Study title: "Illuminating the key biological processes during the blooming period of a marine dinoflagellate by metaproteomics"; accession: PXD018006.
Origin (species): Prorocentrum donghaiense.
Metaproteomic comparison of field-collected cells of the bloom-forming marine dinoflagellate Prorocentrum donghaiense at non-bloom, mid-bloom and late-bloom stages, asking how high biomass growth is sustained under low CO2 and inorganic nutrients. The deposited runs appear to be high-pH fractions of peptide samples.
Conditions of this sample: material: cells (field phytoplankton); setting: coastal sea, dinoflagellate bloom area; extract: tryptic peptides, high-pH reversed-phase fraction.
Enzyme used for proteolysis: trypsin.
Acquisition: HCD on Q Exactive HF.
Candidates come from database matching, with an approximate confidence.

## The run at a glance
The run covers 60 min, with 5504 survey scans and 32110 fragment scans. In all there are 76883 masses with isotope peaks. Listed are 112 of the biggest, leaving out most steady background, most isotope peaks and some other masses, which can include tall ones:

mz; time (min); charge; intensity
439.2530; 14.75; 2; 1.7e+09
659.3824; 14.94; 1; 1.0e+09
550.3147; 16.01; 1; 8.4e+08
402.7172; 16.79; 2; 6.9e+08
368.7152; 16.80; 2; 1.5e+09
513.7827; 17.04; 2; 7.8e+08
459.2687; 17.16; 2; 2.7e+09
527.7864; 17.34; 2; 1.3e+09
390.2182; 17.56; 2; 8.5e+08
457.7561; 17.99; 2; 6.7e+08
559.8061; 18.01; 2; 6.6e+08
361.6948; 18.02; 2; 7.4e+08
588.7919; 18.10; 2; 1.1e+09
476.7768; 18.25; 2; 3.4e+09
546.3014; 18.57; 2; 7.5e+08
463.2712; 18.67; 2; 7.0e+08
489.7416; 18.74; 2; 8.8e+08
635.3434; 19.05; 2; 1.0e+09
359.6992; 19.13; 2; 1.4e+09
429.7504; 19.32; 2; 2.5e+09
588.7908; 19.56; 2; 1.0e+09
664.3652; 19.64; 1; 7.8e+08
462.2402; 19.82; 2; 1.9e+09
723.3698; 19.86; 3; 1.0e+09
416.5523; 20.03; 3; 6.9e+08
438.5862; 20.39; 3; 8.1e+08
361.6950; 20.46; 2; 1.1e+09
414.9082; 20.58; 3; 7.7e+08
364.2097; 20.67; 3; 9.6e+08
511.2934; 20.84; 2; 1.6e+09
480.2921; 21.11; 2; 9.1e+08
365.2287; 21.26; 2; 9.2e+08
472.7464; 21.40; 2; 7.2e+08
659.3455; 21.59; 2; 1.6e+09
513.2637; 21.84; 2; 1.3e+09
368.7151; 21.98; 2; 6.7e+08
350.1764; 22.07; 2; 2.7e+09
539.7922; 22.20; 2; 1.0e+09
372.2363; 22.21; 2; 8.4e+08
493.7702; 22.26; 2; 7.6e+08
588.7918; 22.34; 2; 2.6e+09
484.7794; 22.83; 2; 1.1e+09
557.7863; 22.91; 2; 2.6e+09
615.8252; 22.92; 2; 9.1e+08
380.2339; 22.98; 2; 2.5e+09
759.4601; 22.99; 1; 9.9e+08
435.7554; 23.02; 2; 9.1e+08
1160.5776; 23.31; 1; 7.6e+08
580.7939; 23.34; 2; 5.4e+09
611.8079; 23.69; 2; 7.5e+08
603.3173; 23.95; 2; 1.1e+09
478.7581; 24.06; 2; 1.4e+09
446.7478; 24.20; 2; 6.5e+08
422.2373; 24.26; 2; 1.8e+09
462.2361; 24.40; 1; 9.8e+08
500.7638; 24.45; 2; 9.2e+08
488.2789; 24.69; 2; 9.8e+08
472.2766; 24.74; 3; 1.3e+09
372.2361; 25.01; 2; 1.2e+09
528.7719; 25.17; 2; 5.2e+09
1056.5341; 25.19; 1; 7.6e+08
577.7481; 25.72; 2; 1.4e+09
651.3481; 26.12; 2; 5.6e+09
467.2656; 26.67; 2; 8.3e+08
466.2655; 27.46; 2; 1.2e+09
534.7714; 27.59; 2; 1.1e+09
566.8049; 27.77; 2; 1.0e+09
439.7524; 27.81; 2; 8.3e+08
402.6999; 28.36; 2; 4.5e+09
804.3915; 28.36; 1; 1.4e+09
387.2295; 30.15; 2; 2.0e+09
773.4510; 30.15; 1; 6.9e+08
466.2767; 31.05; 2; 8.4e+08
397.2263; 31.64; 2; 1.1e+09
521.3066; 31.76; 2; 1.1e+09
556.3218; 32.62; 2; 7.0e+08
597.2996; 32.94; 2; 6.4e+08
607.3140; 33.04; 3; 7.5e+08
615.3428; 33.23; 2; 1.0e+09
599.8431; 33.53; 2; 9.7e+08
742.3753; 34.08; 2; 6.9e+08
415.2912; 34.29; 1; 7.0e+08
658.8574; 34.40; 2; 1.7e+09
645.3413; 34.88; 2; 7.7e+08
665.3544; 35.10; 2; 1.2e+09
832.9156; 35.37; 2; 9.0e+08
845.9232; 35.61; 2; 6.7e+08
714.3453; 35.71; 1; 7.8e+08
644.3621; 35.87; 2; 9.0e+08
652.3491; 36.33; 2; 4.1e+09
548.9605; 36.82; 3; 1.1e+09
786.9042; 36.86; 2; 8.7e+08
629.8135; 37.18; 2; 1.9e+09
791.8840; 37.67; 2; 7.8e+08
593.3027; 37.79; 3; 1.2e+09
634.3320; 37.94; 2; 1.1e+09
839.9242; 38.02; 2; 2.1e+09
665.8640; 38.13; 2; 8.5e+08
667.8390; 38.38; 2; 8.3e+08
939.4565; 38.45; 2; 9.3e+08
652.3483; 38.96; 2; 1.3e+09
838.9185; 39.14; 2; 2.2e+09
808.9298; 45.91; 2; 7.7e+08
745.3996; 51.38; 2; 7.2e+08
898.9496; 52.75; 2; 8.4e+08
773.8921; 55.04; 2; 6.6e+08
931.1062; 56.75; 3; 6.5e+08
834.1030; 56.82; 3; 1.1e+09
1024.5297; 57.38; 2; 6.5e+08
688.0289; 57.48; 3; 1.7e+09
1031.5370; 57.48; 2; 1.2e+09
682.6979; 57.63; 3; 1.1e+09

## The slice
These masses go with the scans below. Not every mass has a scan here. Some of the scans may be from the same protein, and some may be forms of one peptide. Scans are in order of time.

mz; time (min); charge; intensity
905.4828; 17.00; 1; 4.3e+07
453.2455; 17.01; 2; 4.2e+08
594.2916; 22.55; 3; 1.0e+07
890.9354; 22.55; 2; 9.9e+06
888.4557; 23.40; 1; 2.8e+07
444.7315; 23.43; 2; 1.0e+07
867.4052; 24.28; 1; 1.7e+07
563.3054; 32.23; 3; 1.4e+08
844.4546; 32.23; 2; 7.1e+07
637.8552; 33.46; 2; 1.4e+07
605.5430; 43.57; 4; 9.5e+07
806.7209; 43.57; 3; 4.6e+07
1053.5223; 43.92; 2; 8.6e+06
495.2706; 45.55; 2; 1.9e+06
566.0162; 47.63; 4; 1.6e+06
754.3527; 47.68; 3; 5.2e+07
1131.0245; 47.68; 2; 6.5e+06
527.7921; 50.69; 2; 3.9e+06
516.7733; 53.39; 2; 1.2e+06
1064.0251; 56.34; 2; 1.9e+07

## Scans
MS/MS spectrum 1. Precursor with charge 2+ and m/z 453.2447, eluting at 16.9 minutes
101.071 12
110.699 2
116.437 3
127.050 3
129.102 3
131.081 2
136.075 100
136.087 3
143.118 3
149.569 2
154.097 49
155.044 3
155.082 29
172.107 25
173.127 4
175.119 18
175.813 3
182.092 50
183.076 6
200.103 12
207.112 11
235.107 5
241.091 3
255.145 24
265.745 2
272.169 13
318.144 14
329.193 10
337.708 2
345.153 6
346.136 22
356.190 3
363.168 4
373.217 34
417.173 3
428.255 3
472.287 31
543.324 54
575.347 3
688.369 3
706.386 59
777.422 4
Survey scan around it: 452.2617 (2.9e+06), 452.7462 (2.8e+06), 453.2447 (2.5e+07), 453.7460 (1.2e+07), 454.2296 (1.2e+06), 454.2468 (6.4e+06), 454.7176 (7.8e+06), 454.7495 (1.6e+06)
What each peak is:
* 175.12 = y1+ +R
* 272.17 = y2+ +P
* 373.22 = y3+ +T
* 472.29 = y4+ +V
* 543.32 = y5+ +A
* 706.39 = y6+ +Y
* 777.42 = y7+ +A
* 200.10 = b2+ +QA
* 363.17 = b3+ +Y
* 255.15 = y2-NH3+
* 356.19 = y3-NH3+
* 688.37 = y6-H2O+
* 182.09 = b2-H2O+
* 183.08 = b2-NH3+
* 345.15 = b3-H2O+
* 346.14 = b3-NH3+
* 417.17 = b4-NH3+
* 101.07 = a1+
* 172.11 = a2+
* 207.11 = internal AY-CO
* 235.11 = internal AY
* 136.08 = imm Y
Top candidate: QAYAVTPR - 99%

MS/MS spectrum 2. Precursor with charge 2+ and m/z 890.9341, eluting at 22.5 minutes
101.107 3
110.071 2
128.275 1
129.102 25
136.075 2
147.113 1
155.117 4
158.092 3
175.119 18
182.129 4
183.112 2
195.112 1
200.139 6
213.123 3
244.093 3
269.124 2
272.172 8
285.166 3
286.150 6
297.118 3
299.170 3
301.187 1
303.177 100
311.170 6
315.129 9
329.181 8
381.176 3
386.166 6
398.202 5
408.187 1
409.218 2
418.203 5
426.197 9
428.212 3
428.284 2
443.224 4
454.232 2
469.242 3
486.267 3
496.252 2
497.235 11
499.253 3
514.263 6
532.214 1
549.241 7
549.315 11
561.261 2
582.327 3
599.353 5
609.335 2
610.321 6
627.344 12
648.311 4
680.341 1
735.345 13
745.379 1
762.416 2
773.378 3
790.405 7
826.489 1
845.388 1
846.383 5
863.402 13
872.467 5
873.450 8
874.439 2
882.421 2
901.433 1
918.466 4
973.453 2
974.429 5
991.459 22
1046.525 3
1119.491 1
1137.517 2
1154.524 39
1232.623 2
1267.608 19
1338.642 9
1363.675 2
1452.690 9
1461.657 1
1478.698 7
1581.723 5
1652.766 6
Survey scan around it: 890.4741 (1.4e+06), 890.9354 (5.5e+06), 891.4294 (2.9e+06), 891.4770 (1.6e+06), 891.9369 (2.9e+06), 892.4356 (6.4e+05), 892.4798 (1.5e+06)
What each peak is:
* 175.12 = y1+ +R
* 303.18 = y2+ +Q
* 418.20 = y3+ +D
* 549.24 = y4+ +M
* 648.31 = y5+ +V
* 735.35 = y6+ +S
* 863.40 = y7+ +Q
* 991.46 = y8+ +Q
* 1154.52 = y9+ +Y
* 1267.61 = y10+ +L
* 1338.64 = y11+ +A
* 1452.69 = y12+ +N
* 1581.72 = y13+ +E
* 1652.77 = y14+ +A
* 200.14 = b2+ +KA
* 329.18 = b3+ +E
* 443.22 = b4+ +N
* 514.26 = b5+ +A
* 627.34 = b6+ +L
* 790.41 = b7+ +Y
* 918.47 = b8+ +Q
* 1046.53 = b9+ +Q
* 1232.62 = b11+ +SV
* 1363.68 = b12+ +M
* 1478.70 = b13+ +D
* 158.09 = y1-NH3+
* 285.17 = y2-H2O+
* 286.15 = y2-NH3+
* 532.21 = y4-NH3+
* 845.39 = y7-H2O+
* 846.38 = y7-NH3+
* 973.45 = y8-H2O+
* 974.43 = y8-NH3+
* 182.13 = b2-H2O+
* 183.11 = b2-NH3+
* 311.17 = b3-H2O+
* 426.20 = b4-NH3+
* 496.25 = b5-H2O+
* 497.24 = b5-NH3+
* 609.34 = b6-H2O+
* 610.32 = b6-NH3+
* 773.38 = b7-NH3+
* 901.43 = b8-NH3+
* 1461.66 = b13-NH3+
* 101.11 = a1+
* 301.19 = a3+
* 486.27 = a5+
* 599.35 = a6+
* 762.42 = a7+
* 882.42 = precursor-NH3++
* 244.09 = internal EN
* 297.12 = internal AEN-H2O
* 299.17 = internal NAL
* 315.13 = internal AEN
* 386.17 = internal AENA
* 428.21 = internal ENAL
* 136.08 = imm Y
Top candidate: KAENALYQQSVMDQR - 99%

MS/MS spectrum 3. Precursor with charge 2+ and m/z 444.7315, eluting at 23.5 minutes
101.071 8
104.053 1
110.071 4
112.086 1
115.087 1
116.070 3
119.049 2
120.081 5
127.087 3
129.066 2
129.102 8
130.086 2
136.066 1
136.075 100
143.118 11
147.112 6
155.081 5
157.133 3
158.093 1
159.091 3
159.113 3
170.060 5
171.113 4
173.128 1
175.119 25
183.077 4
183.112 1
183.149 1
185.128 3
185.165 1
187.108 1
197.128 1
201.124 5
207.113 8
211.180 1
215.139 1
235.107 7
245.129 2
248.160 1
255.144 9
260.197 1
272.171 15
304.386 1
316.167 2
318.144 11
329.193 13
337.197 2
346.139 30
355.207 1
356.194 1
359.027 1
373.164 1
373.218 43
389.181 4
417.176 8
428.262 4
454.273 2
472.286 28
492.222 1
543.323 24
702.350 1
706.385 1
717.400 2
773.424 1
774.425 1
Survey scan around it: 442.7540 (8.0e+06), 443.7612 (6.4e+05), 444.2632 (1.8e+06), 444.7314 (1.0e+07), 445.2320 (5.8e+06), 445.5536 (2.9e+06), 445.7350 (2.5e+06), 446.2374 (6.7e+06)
Against scan 1, the neutral mass is about 17.03 Da lighter. Shared peaks include scan 1's y1+, y2+, y3+, y4+, y5+ and y6+. Moved by the same mass: that scan's b2+ to 183.08, b3+ to 346.14.
What each peak is:
* 175.12 = y1+ +R
* 272.17 = y2+ +P
* 373.22 = y3+ +T
* 472.29 = y4+ +V
* 543.32 = y5+ +A
* 706.39 = y6+ +Y
* 183.08 = b2+ +[-17.0265]-QA
* 346.14 = b3+ +Y
* 417.18 = b4+ +A
* 158.09 = y1-NH3+
* 255.14 = y2-NH3+
* 355.21 = y3-H2O+
* 356.19 = y3-NH3+
* 454.27 = y4-H2O+
* 155.08 = a2+
* 318.14 = a3+
* 389.18 = a4+
* 143.12 = internal AV-CO
* 171.11 = internal AV
* 173.13 = internal VT-CO
* 183.11 = internal VT-H2O
* 201.12 = internal VT
* 207.11 = internal AY-CO
* 235.11 = internal AY
* 101.07 = imm Q
* 112.09 = imm R-NH3
* 136.08 = imm Y
Top candidate: [-17.0265]-QAYAVTPR - 99%

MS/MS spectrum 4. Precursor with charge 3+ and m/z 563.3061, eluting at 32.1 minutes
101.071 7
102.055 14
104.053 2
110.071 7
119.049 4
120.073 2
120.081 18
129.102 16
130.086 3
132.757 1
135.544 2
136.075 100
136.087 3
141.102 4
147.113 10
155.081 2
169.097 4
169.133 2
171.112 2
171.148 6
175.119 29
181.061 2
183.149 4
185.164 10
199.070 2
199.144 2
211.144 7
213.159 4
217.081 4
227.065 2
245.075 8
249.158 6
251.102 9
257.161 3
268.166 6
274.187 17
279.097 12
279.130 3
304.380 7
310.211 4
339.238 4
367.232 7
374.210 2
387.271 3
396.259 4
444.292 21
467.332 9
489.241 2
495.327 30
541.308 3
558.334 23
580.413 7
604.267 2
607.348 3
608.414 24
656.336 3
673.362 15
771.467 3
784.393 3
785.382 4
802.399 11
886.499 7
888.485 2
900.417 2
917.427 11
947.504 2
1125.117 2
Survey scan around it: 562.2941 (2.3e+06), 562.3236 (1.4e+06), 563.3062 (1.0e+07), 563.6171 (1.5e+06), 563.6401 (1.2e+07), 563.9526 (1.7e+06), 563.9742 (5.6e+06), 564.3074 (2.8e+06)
What each peak is: -
Top candidate: unknown

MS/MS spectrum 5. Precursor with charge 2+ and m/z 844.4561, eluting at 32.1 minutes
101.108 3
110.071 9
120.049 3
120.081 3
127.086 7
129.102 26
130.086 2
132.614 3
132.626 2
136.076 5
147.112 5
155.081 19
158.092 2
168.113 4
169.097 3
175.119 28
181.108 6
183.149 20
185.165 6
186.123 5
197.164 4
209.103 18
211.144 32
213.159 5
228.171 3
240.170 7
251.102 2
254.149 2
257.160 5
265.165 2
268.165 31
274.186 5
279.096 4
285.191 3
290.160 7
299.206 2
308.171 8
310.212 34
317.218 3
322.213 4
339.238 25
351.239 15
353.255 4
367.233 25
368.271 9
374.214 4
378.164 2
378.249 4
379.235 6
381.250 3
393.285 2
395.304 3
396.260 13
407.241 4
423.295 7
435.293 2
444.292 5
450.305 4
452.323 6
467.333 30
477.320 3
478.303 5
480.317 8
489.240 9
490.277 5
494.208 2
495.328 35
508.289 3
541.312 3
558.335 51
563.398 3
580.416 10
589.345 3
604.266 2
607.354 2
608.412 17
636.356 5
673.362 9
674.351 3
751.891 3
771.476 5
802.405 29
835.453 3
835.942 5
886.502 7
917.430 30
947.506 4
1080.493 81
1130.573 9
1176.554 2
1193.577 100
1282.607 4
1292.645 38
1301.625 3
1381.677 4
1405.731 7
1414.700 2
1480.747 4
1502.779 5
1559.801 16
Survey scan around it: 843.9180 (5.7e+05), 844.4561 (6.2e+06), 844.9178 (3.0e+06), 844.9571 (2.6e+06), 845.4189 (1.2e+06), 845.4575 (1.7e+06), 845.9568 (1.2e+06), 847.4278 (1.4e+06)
What each peak is: -
Top candidate: no confident match

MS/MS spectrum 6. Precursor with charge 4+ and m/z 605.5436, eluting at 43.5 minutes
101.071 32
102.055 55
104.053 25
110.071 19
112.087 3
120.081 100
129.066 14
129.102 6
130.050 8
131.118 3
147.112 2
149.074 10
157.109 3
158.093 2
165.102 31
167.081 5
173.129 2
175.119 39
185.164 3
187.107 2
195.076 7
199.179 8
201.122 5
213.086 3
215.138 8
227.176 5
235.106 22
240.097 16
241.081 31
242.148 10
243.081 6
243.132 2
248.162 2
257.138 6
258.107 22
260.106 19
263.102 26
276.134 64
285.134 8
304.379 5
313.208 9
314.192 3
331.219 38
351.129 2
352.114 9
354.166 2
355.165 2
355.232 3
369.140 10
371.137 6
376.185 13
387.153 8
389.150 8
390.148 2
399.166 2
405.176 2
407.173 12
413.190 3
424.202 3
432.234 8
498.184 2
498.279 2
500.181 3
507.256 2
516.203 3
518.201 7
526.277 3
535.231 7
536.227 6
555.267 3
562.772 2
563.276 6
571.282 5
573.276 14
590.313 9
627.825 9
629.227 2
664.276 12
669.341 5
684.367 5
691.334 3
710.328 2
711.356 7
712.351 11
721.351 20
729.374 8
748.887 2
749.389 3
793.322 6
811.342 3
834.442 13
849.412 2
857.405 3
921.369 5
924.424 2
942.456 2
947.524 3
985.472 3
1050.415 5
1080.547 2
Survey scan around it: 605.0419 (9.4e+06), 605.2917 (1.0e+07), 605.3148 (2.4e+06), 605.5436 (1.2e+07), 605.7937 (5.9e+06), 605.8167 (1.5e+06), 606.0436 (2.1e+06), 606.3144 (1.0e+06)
What each peak is:
* 175.12 = y1+ +R
* 331.22 = y2+ +R
* 729.37 = y5+ +PWD
* 507.26 = y7++ +FH
* 571.28 = y8++ +Q
* 627.83 = y9++ +L
* 684.37 = y10++ +L
* 748.89 = y11++ +E
* 276.13 = b2+ +FQ
* 407.17 = b3+ +M
* 535.23 = b4+ +Q
* 664.28 = b5+ +E
* 793.32 = b6+ +E
* 921.37 = b7+ +Q
* 1050.42 = b8+ +E
* 157.11 = y1-H2O+
* 158.09 = y1-NH3+
* 313.21 = y2-H2O+
* 314.19 = y2-NH3+
* 711.36 = y5-H2O+
* 712.35 = y5-NH3+
* 849.41 = y6-NH3+
* 562.77 = y8-NH3++
* 390.15 = b3-NH3+
* 518.20 = b4-NH3+
* 199.18 = internal LL-CO
* 215.14 = internal EL-CO
* 227.18 = internal LL
* 240.10 = internal QE-H2O
* 242.15 = internal LQ
* 243.13 = internal EL
* 257.14 = internal FH-CO
* 258.11 = internal QE
* 260.11 = internal QM
* 285.13 = internal FH
* 355.23 = internal LLQ
* 371.14 = internal MQE-H2O
* 389.15 = internal MQE
* 399.17 = internal PWD
* 413.19 = internal QFH
* 526.28 = internal LQFH
* 536.23 = internal HPWD
* 555.27 = internal PWDR
* 101.07 = imm Q
* 102.06 = imm E
* 104.05 = imm M
* 110.07 = imm H
* 112.09 = imm R-NH3
* 120.08 = imm F
* 563.28 = y8-NH3++ isotope
* 749.39 = y11++ isotope
Top candidate: FQMQEEQELLQFHPWDRR via the M+2 peak - 99%

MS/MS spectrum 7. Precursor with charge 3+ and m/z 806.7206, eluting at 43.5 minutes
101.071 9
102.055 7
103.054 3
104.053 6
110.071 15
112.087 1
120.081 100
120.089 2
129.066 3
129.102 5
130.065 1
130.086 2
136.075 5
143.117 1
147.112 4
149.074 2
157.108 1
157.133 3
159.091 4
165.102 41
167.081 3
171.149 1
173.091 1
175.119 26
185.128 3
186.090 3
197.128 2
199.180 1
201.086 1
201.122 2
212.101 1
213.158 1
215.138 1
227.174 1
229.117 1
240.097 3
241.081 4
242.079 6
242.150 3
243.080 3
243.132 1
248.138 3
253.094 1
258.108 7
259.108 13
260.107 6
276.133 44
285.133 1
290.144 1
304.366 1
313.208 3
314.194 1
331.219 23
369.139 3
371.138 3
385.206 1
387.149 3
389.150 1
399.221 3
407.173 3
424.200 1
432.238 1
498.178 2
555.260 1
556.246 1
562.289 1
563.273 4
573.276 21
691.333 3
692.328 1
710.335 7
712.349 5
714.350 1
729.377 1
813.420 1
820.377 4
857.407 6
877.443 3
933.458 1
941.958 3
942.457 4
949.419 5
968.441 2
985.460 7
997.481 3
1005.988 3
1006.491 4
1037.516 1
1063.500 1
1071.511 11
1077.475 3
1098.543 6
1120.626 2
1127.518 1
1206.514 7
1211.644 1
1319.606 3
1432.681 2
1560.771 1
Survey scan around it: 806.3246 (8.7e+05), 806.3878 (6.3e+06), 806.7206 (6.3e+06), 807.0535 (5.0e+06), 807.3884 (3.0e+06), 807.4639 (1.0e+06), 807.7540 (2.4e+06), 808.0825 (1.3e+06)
What each peak is:
* 175.12 = y1+ +R
* 331.22 = y2+ +R
* 729.38 = y5+ +PWD
* 877.44 = y13++
* 941.96 = y14++ +E
* 1005.99 = y15++ +Q
* 1071.51 = y16++ +M
* 276.13 = b2+ +FQ
* 407.17 = b3+ +M
* 157.11 = y1-H2O+
* 313.21 = y2-H2O+
* 314.19 = y2-NH3+
* 712.35 = y5-NH3+
* 997.48 = y15-NH3++
* 259.11 = b2-NH3+
* 248.14 = a2+
* 199.18 = internal LL-CO
* 215.14 = internal EL-CO
* 227.17 = internal LL
* 240.10 = internal QE-H2O
* 242.15 = internal LQ
* 243.13 = internal EL
* 258.11 = internal QE
* 260.11 = internal QM
* 285.13 = internal FH
* 369.14 = internal QEE-H2O
* 371.14 = internal MQE-H2O
* 387.15 = internal QEE
* 389.15 = internal MQE
* 101.07 = imm Q
* 102.06 = imm E
* 104.05 = imm M
* 110.07 = imm H
* 112.09 = imm R-NH3
* 120.08 = imm F
* 159.09 = imm W
* 942.46 = y14++ isotope
* 1006.49 = y15++ isotope
Top candidate: FQMQEEQELLQFHPWDRR via the M+1 peak - 90%

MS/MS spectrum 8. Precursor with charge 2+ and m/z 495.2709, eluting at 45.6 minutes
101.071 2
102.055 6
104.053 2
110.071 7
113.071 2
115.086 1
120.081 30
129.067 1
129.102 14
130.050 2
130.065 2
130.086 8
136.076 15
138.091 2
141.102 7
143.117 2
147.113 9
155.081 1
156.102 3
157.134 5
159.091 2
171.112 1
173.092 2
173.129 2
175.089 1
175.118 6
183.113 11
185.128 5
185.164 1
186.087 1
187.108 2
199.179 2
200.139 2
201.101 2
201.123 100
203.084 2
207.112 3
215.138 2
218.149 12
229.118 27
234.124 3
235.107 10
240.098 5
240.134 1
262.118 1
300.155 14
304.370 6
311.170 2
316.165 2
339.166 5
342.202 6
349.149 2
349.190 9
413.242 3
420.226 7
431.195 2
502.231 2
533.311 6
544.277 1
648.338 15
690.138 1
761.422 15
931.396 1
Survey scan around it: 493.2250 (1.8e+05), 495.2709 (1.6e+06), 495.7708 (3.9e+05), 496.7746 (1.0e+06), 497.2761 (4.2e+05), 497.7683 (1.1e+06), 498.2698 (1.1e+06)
What each peak is:
* 147.11 = y1+ +K
* 218.15 = y2+ +A
* 349.19 = y3+ +M
* 420.23 = y4+ +A
* 533.31 = y5+ +L
* 648.34 = y6+ +D
* 761.42 = y7+ +L
* 229.12 = b2+ +DL
* 342.20 = b3+ +L
* 129.10 = y1-H2O+
* 130.09 = y1-NH3+
* 200.14 = y2-H2O+
* 201.12 = a2+
* 157.13 = internal LA-CO
* 175.09 = internal AM-CO
* 185.13 = internal LA
* 203.08 = internal AM
* 300.16 = internal DLA
* 431.20 = internal DLAM
* 104.05 = imm M
Top candidate: DLLDLAMAK - 99%

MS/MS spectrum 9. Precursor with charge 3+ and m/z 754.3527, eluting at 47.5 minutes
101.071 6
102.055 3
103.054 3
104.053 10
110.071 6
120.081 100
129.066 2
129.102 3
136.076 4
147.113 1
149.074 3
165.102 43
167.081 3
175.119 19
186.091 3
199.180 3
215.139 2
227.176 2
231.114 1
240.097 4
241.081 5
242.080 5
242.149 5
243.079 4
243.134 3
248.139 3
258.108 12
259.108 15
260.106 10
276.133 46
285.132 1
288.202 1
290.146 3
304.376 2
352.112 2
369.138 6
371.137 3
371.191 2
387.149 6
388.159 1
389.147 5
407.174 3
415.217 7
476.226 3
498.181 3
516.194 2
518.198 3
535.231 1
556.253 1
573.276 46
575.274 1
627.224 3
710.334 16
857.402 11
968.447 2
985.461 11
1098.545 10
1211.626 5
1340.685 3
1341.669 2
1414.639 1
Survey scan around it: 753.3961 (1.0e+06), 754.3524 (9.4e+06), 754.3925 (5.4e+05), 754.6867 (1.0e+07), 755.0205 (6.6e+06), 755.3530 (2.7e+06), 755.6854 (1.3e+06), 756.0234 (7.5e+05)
What each peak is:
* 175.12 = y1+ +R
* 290.15 = y2+ +D
* 476.23 = y3+ +W
* 573.28 = y4+ +P
* 710.33 = y5+ +H
* 857.40 = y6+ +F
* 985.46 = y7+ +Q
* 1098.55 = y8+ +L
* 1211.63 = y9+ +L
* 276.13 = b2+ +FQ
* 407.17 = b3+ +M
* 535.23 = b4+ +Q
* 556.25 = y4-NH3+
* 259.11 = b2-NH3+
* 248.14 = a2+
* 199.18 = internal LL-CO
* 215.14 = internal EL-CO
* 227.18 = internal LL
* 240.10 = internal QE-H2O
* 242.15 = internal LQ
* 243.13 = internal EL
* 258.11 = internal QE
* 260.11 = internal QM
* 285.13 = internal FH
* 369.14 = internal QEE-H2O
* 371.14 = internal MQE-H2O
* 371.19 = internal QEL
* 387.15 = internal QEE
* 389.15 = internal MQE
* 516.19 = internal EEQE
* 101.07 = imm Q
* 102.06 = imm E
* 104.05 = imm M
* 110.07 = imm H
* 120.08 = imm F
Top candidate: FQMQEEQELLQFHPWDR - 99%

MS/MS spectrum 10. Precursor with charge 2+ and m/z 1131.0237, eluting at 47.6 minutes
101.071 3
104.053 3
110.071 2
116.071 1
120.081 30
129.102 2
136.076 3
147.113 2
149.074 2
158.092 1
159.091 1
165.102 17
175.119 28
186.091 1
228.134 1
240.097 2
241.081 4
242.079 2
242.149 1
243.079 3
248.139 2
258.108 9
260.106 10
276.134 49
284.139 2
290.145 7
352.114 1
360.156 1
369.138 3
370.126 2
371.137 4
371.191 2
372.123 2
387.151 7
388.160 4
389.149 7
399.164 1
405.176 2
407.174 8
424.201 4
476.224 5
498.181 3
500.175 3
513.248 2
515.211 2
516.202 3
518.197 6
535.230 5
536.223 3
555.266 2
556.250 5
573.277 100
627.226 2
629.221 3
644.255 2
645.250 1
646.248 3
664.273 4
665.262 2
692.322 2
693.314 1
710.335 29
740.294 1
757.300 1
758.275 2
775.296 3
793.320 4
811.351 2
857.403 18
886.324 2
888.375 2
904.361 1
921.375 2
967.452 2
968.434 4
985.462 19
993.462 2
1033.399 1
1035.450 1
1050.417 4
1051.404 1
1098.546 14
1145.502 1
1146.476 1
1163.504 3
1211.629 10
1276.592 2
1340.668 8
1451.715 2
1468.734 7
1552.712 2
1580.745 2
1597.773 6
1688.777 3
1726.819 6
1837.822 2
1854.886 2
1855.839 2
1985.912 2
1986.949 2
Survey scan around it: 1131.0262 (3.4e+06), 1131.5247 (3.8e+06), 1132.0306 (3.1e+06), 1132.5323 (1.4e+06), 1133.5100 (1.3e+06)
Same neutral mass as scan 9, at another charge and at about the same time. Shared peaks include that scan's y2+, y3+, y4+, y5+, y6+, y7+, y8+ and y9+.
What each peak is:
* 175.12 = y1+ +R
* 290.15 = y2+ +D
* 476.22 = y3+ +W
* 573.28 = y4+ +P
* 710.34 = y5+ +H
* 857.40 = y6+ +F
* 985.46 = y7+ +Q
* 1098.55 = y8+ +L
* 1211.63 = y9+ +L
* 1340.67 = y10+ +E
* 1468.73 = y11+ +Q
* 1597.77 = y12+ +E
* 1726.82 = y13+ +E
* 1854.89 = y14+ +Q
* 1985.91 = y15+ +M
* 993.46 = y15++
* 276.13 = b2+ +FQ
* 407.17 = b3+ +M
* 535.23 = b4+ +Q
* 664.27 = b5+ +E
* 793.32 = b6+ +E
* 921.38 = b7+ +Q
* 1050.42 = b8+ +E
* 1163.50 = b9+ +L
* 1276.59 = b10+ +L
* 1688.78 = b13+ +QFH
* 158.09 = y1-NH3+
* 555.27 = y4-H2O+
* 556.25 = y4-NH3+
* 692.32 = y5-H2O+
* 693.31 = y5-NH3+
* 967.45 = y7-H2O+
* 968.43 = y7-NH3+
* 1451.72 = y11-NH3+
* 1580.75 = y12-NH3+
* 1033.40 = b8-NH3+
* 1146.48 = b9-NH3+
* 1035.45 = b16-NH3++
* 248.14 = a2+
* 240.10 = internal QE-H2O
* 242.15 = internal LQ
* 258.11 = internal QE
* 260.11 = internal QM
* 284.14 = internal PW
* 369.14 = internal QEE-H2O
* 371.14 = internal MQE-H2O
* 371.19 = internal QEL
* 387.15 = internal QEE
* 389.15 = internal MQE
* 399.16 = internal PWD
* 515.21 = internal QEEQ
* 536.22 = internal HPWD
* 101.07 = imm Q
* 104.05 = imm M
* 110.07 = imm H
* 120.08 = imm F
* 159.09 = imm W
Top candidate: FQMQEEQELLQFHPWDR - 99%

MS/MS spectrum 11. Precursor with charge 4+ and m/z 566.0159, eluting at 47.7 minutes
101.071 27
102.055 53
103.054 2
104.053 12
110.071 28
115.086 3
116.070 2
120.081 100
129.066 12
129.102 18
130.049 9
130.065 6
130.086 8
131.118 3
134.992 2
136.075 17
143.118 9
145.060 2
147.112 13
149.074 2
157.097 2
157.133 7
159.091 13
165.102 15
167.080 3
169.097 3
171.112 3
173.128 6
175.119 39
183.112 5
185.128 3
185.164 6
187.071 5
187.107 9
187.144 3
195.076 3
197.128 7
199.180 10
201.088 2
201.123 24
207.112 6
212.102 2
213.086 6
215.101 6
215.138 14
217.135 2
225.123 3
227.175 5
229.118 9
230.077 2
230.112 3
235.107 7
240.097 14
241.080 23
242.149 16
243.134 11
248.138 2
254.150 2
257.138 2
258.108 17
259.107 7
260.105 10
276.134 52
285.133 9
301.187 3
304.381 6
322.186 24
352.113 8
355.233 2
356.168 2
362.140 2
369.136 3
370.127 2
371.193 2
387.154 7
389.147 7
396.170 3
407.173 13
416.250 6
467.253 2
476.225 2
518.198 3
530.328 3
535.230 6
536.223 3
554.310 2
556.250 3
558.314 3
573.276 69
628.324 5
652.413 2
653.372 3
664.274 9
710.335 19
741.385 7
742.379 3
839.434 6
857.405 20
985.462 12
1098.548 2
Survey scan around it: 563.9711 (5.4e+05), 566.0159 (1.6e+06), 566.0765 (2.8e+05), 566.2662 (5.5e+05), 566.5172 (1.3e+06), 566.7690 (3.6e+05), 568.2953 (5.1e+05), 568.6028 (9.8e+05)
Same neutral mass as scan 10, in a different charge state and at about the same time. Shared peaks include scan 10's b5+, y1+, y3+, y4+, y5+, y6+, y7+ and y8+.
What each peak is:
* 175.12 = y1+ +R
* 476.23 = y3+ +WD
* 573.28 = y4+ +P
* 710.34 = y5+ +H
* 857.41 = y6+ +F
* 985.46 = y7+ +Q
* 1098.55 = y8+ +L
* 276.13 = b2+ +FQ
* 407.17 = b3+ +M
* 535.23 = b4+ +Q
* 664.27 = b5+ +E
* 556.25 = y4-NH3+
* 259.11 = b2-NH3+
* 248.14 = a2+
* 199.18 = internal LL-CO
* 215.14 = internal EL-CO
* 225.12 = internal EL-H2O
* 227.18 = internal LL
* 230.11 = internal QE-CO
* 240.10 = internal QE-H2O
* 242.15 = internal LQ
* 243.13 = internal EL
* 257.14 = internal FH-CO
* 258.11 = internal QE
* 260.11 = internal QM
* 285.13 = internal FH
* 355.23 = internal LLQ
* 371.19 = internal QEL
* 389.15 = internal MQE
* 536.22 = internal HPWD
* 101.07 = imm Q
* 102.06 = imm E
* 104.05 = imm M
* 110.07 = imm H
* 120.08 = imm F
* 159.09 = imm W
Top candidate: FQMQEEQELLQFHPWDR - 99%

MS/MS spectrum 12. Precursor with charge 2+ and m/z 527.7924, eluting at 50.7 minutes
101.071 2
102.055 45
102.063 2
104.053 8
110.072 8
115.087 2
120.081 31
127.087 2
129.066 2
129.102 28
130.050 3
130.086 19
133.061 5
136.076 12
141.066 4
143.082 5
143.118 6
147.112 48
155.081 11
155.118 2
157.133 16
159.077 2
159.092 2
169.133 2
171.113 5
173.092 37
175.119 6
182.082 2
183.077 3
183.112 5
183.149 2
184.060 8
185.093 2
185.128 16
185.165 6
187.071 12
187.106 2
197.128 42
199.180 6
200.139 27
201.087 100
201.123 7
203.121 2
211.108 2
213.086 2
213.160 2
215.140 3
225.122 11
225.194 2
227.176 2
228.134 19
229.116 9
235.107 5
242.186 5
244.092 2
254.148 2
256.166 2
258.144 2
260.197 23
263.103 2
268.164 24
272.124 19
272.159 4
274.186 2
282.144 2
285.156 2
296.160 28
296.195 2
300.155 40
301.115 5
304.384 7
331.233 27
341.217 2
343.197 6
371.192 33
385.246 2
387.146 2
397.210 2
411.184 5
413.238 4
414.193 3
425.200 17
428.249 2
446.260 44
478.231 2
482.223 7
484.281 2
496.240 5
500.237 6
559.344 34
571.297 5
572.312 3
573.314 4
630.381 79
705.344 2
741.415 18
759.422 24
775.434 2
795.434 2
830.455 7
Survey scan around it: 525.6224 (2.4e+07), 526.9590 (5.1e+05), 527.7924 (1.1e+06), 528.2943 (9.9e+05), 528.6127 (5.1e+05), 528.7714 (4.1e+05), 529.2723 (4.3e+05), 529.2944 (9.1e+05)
What each peak is:
* 147.11 = y1+ +K
* 260.20 = y2+ +L
* 331.23 = y3+ +A
* 446.26 = y4+ +D
* 559.34 = y5+ +I
* 630.38 = y6+ +A
* 759.42 = y7+ +E
* 830.46 = y8+ +A
* 225.12 = b2+ +[-17.0265]-QL
* 296.16 = b3+ +A
* 425.20 = b4+ +E
* 496.24 = b5+ +A
* 129.10 = y1-H2O+
* 130.09 = y1-NH3+
* 242.19 = y2-H2O+
* 428.25 = y4-H2O+
* 741.42 = y7-H2O+
* 478.23 = b5-H2O+
* 197.13 = a2+
* 268.16 = a3+
* 397.21 = a4+
* 272.12 = internal AEA
* 300.16 = internal AID
* 371.19 = internal AIDA
* 413.24 = internal IDAL
* 101.07 = imm Q
* 102.06 = imm E
Top candidate: [-17.0265]-QLAEAIDALK - 99%

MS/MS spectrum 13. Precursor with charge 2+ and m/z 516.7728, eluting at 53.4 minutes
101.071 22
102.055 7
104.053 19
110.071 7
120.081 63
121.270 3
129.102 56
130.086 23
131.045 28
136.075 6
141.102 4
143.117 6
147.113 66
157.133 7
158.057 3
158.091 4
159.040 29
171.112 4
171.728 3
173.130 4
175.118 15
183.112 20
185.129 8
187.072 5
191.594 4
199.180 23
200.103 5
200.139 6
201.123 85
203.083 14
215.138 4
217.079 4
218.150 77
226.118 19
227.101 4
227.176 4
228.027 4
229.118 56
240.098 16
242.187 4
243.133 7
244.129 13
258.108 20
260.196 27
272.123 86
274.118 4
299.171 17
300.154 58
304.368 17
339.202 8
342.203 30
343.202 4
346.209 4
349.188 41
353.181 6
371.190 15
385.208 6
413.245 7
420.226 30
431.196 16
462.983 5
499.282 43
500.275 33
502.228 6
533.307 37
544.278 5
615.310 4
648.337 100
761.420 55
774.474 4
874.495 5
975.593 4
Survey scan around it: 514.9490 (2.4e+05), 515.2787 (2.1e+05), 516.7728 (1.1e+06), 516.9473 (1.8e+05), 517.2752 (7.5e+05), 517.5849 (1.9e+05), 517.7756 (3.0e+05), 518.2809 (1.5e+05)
Against scan 8, the neutral mass is about 43.00 Da heavier. The peaks in common include scan 8's y1+, y2+, y3+, y4+, y5+, y6+ and y7+. Shifted by that mass: that scan's b2+ to 272.12, b3+ to 385.21.
What each peak is:
* 147.11 = y1+ +K
* 218.15 = y2+ +A
* 349.19 = y3+ +M
* 420.23 = y4+ +A
* 533.31 = y5+ +L
* 648.34 = y6+ +D
* 761.42 = y7+ +L
* 159.04 = b1+ +[+43.0058]-D
* 272.12 = b2+ +L
* 385.21 = b3+ +L
* 129.10 = y1-H2O+
* 130.09 = y1-NH3+
* 200.14 = y2-H2O+
* 201.12 = y2-NH3+
* 131.05 = a1+
* 244.13 = a2+
* 157.13 = internal LA-CO
* 185.13 = internal LA
* 199.18 = internal LL-CO
* 203.08 = internal AM
* 227.18 = internal LL
* 229.12 = internal LD
* 300.15 = internal DLA
* 342.20 = internal LLD
* 431.20 = internal DLAM
* 104.05 = imm M
Top candidate: [+43.0058]-DLLDLAMAK - 90%

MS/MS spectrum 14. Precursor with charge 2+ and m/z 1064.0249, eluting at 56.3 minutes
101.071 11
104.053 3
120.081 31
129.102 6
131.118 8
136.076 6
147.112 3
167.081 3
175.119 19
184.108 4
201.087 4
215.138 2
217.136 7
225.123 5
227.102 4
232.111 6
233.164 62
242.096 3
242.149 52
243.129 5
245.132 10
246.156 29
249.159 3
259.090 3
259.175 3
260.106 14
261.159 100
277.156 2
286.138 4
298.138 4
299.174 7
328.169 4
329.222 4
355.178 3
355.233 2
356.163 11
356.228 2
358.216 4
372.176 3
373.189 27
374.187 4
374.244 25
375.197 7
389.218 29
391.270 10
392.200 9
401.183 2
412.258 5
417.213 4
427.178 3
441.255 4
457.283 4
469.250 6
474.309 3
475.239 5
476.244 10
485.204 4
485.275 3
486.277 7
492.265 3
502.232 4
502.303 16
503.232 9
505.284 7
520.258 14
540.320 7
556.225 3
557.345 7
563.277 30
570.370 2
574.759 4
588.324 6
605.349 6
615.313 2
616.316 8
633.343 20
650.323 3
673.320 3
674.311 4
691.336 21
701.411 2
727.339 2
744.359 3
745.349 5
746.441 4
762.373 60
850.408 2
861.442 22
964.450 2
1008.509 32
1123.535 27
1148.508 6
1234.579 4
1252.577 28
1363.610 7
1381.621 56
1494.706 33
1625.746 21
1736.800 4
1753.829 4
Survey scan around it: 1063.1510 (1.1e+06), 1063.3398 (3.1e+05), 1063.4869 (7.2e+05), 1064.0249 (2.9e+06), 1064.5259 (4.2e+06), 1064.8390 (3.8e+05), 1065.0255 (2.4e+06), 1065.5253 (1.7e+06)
What each peak is: -
Top candidate: unassigned

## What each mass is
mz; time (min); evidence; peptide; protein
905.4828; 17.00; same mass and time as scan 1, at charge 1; QAYAVTPR; Large ribosomal subunit protein uL4 C-terminal domain-containing protein (A0ABN9R6W0)
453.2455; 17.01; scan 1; QAYAVTPR; Large ribosomal subunit protein uL4 C-terminal domain-containing protein (A0ABN9R6W0)
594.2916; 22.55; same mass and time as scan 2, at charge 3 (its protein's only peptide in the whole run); KAENALYQQSVMDQR; Cilia- and flagella-associated protein 157 (A0ABN9PKZ8) (rests on one peptide)
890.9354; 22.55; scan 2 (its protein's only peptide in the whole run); KAENALYQQSVMDQR; Cilia- and flagella-associated protein 157 (A0ABN9PKZ8) (rests on one peptide)
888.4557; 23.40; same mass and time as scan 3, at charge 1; [-17.0265]-QAYAVTPR; Large ribosomal subunit protein uL4 C-terminal domain-containing protein (A0ABN9R6W0)
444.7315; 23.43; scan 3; [-17.0265]-QAYAVTPR; Large ribosomal subunit protein uL4 C-terminal domain-containing protein (A0ABN9R6W0)
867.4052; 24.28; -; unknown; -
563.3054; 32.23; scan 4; unknown; -
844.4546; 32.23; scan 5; unknown; -
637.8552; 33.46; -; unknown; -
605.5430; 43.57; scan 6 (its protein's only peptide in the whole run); FQMQEEQELLQFHPWDRR via the M+2 peak; Ubiquinol-cytochrome c reductase complex 14 kDa protein (A0ABN9SM30) (rests on one peptide)
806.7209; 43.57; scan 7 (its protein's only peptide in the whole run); FQMQEEQELLQFHPWDRR via the M+1 peak; Ubiquinol-cytochrome c reductase complex 14 kDa protein (A0ABN9SM30) (rests on one peptide)
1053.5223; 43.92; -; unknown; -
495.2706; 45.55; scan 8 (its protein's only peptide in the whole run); DLLDLAMAK; Ribosomal eL28/Mak16 domain-containing protein (A0ABN9SY92) (rests on one peptide)
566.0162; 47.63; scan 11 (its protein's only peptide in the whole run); FQMQEEQELLQFHPWDR; Ubiquinol-cytochrome c reductase complex 14 kDa protein (A0ABN9SM30) (rests on one peptide)
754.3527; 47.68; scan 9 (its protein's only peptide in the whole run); FQMQEEQELLQFHPWDR; Ubiquinol-cytochrome c reductase complex 14 kDa protein (A0ABN9SM30) (rests on one peptide)
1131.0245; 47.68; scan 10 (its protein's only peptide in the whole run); FQMQEEQELLQFHPWDR; Ubiquinol-cytochrome c reductase complex 14 kDa protein (A0ABN9SM30) (rests on one peptide)
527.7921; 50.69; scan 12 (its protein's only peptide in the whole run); [-17.0265]-QLAEAIDALK; Uncharacterized protein (A0ABN9PK03) (rests on one peptide)
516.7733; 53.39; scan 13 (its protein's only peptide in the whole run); [+43.0058]-DLLDLAMAK; Ribosomal eL28/Mak16 domain-containing protein (A0ABN9SY92) (rests on one peptide)
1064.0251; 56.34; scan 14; unknown; -

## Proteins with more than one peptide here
- Scans 6, 7, 9, 10 and 11: 2 peptides of Ubiquinol-cytochrome c reductase complex 14 kDa protein (PCOR1329_LOCUS30699, A0ABN9SM30, Prorocentrum cordatum). These scans cover residues 148-165 of its 186 residues.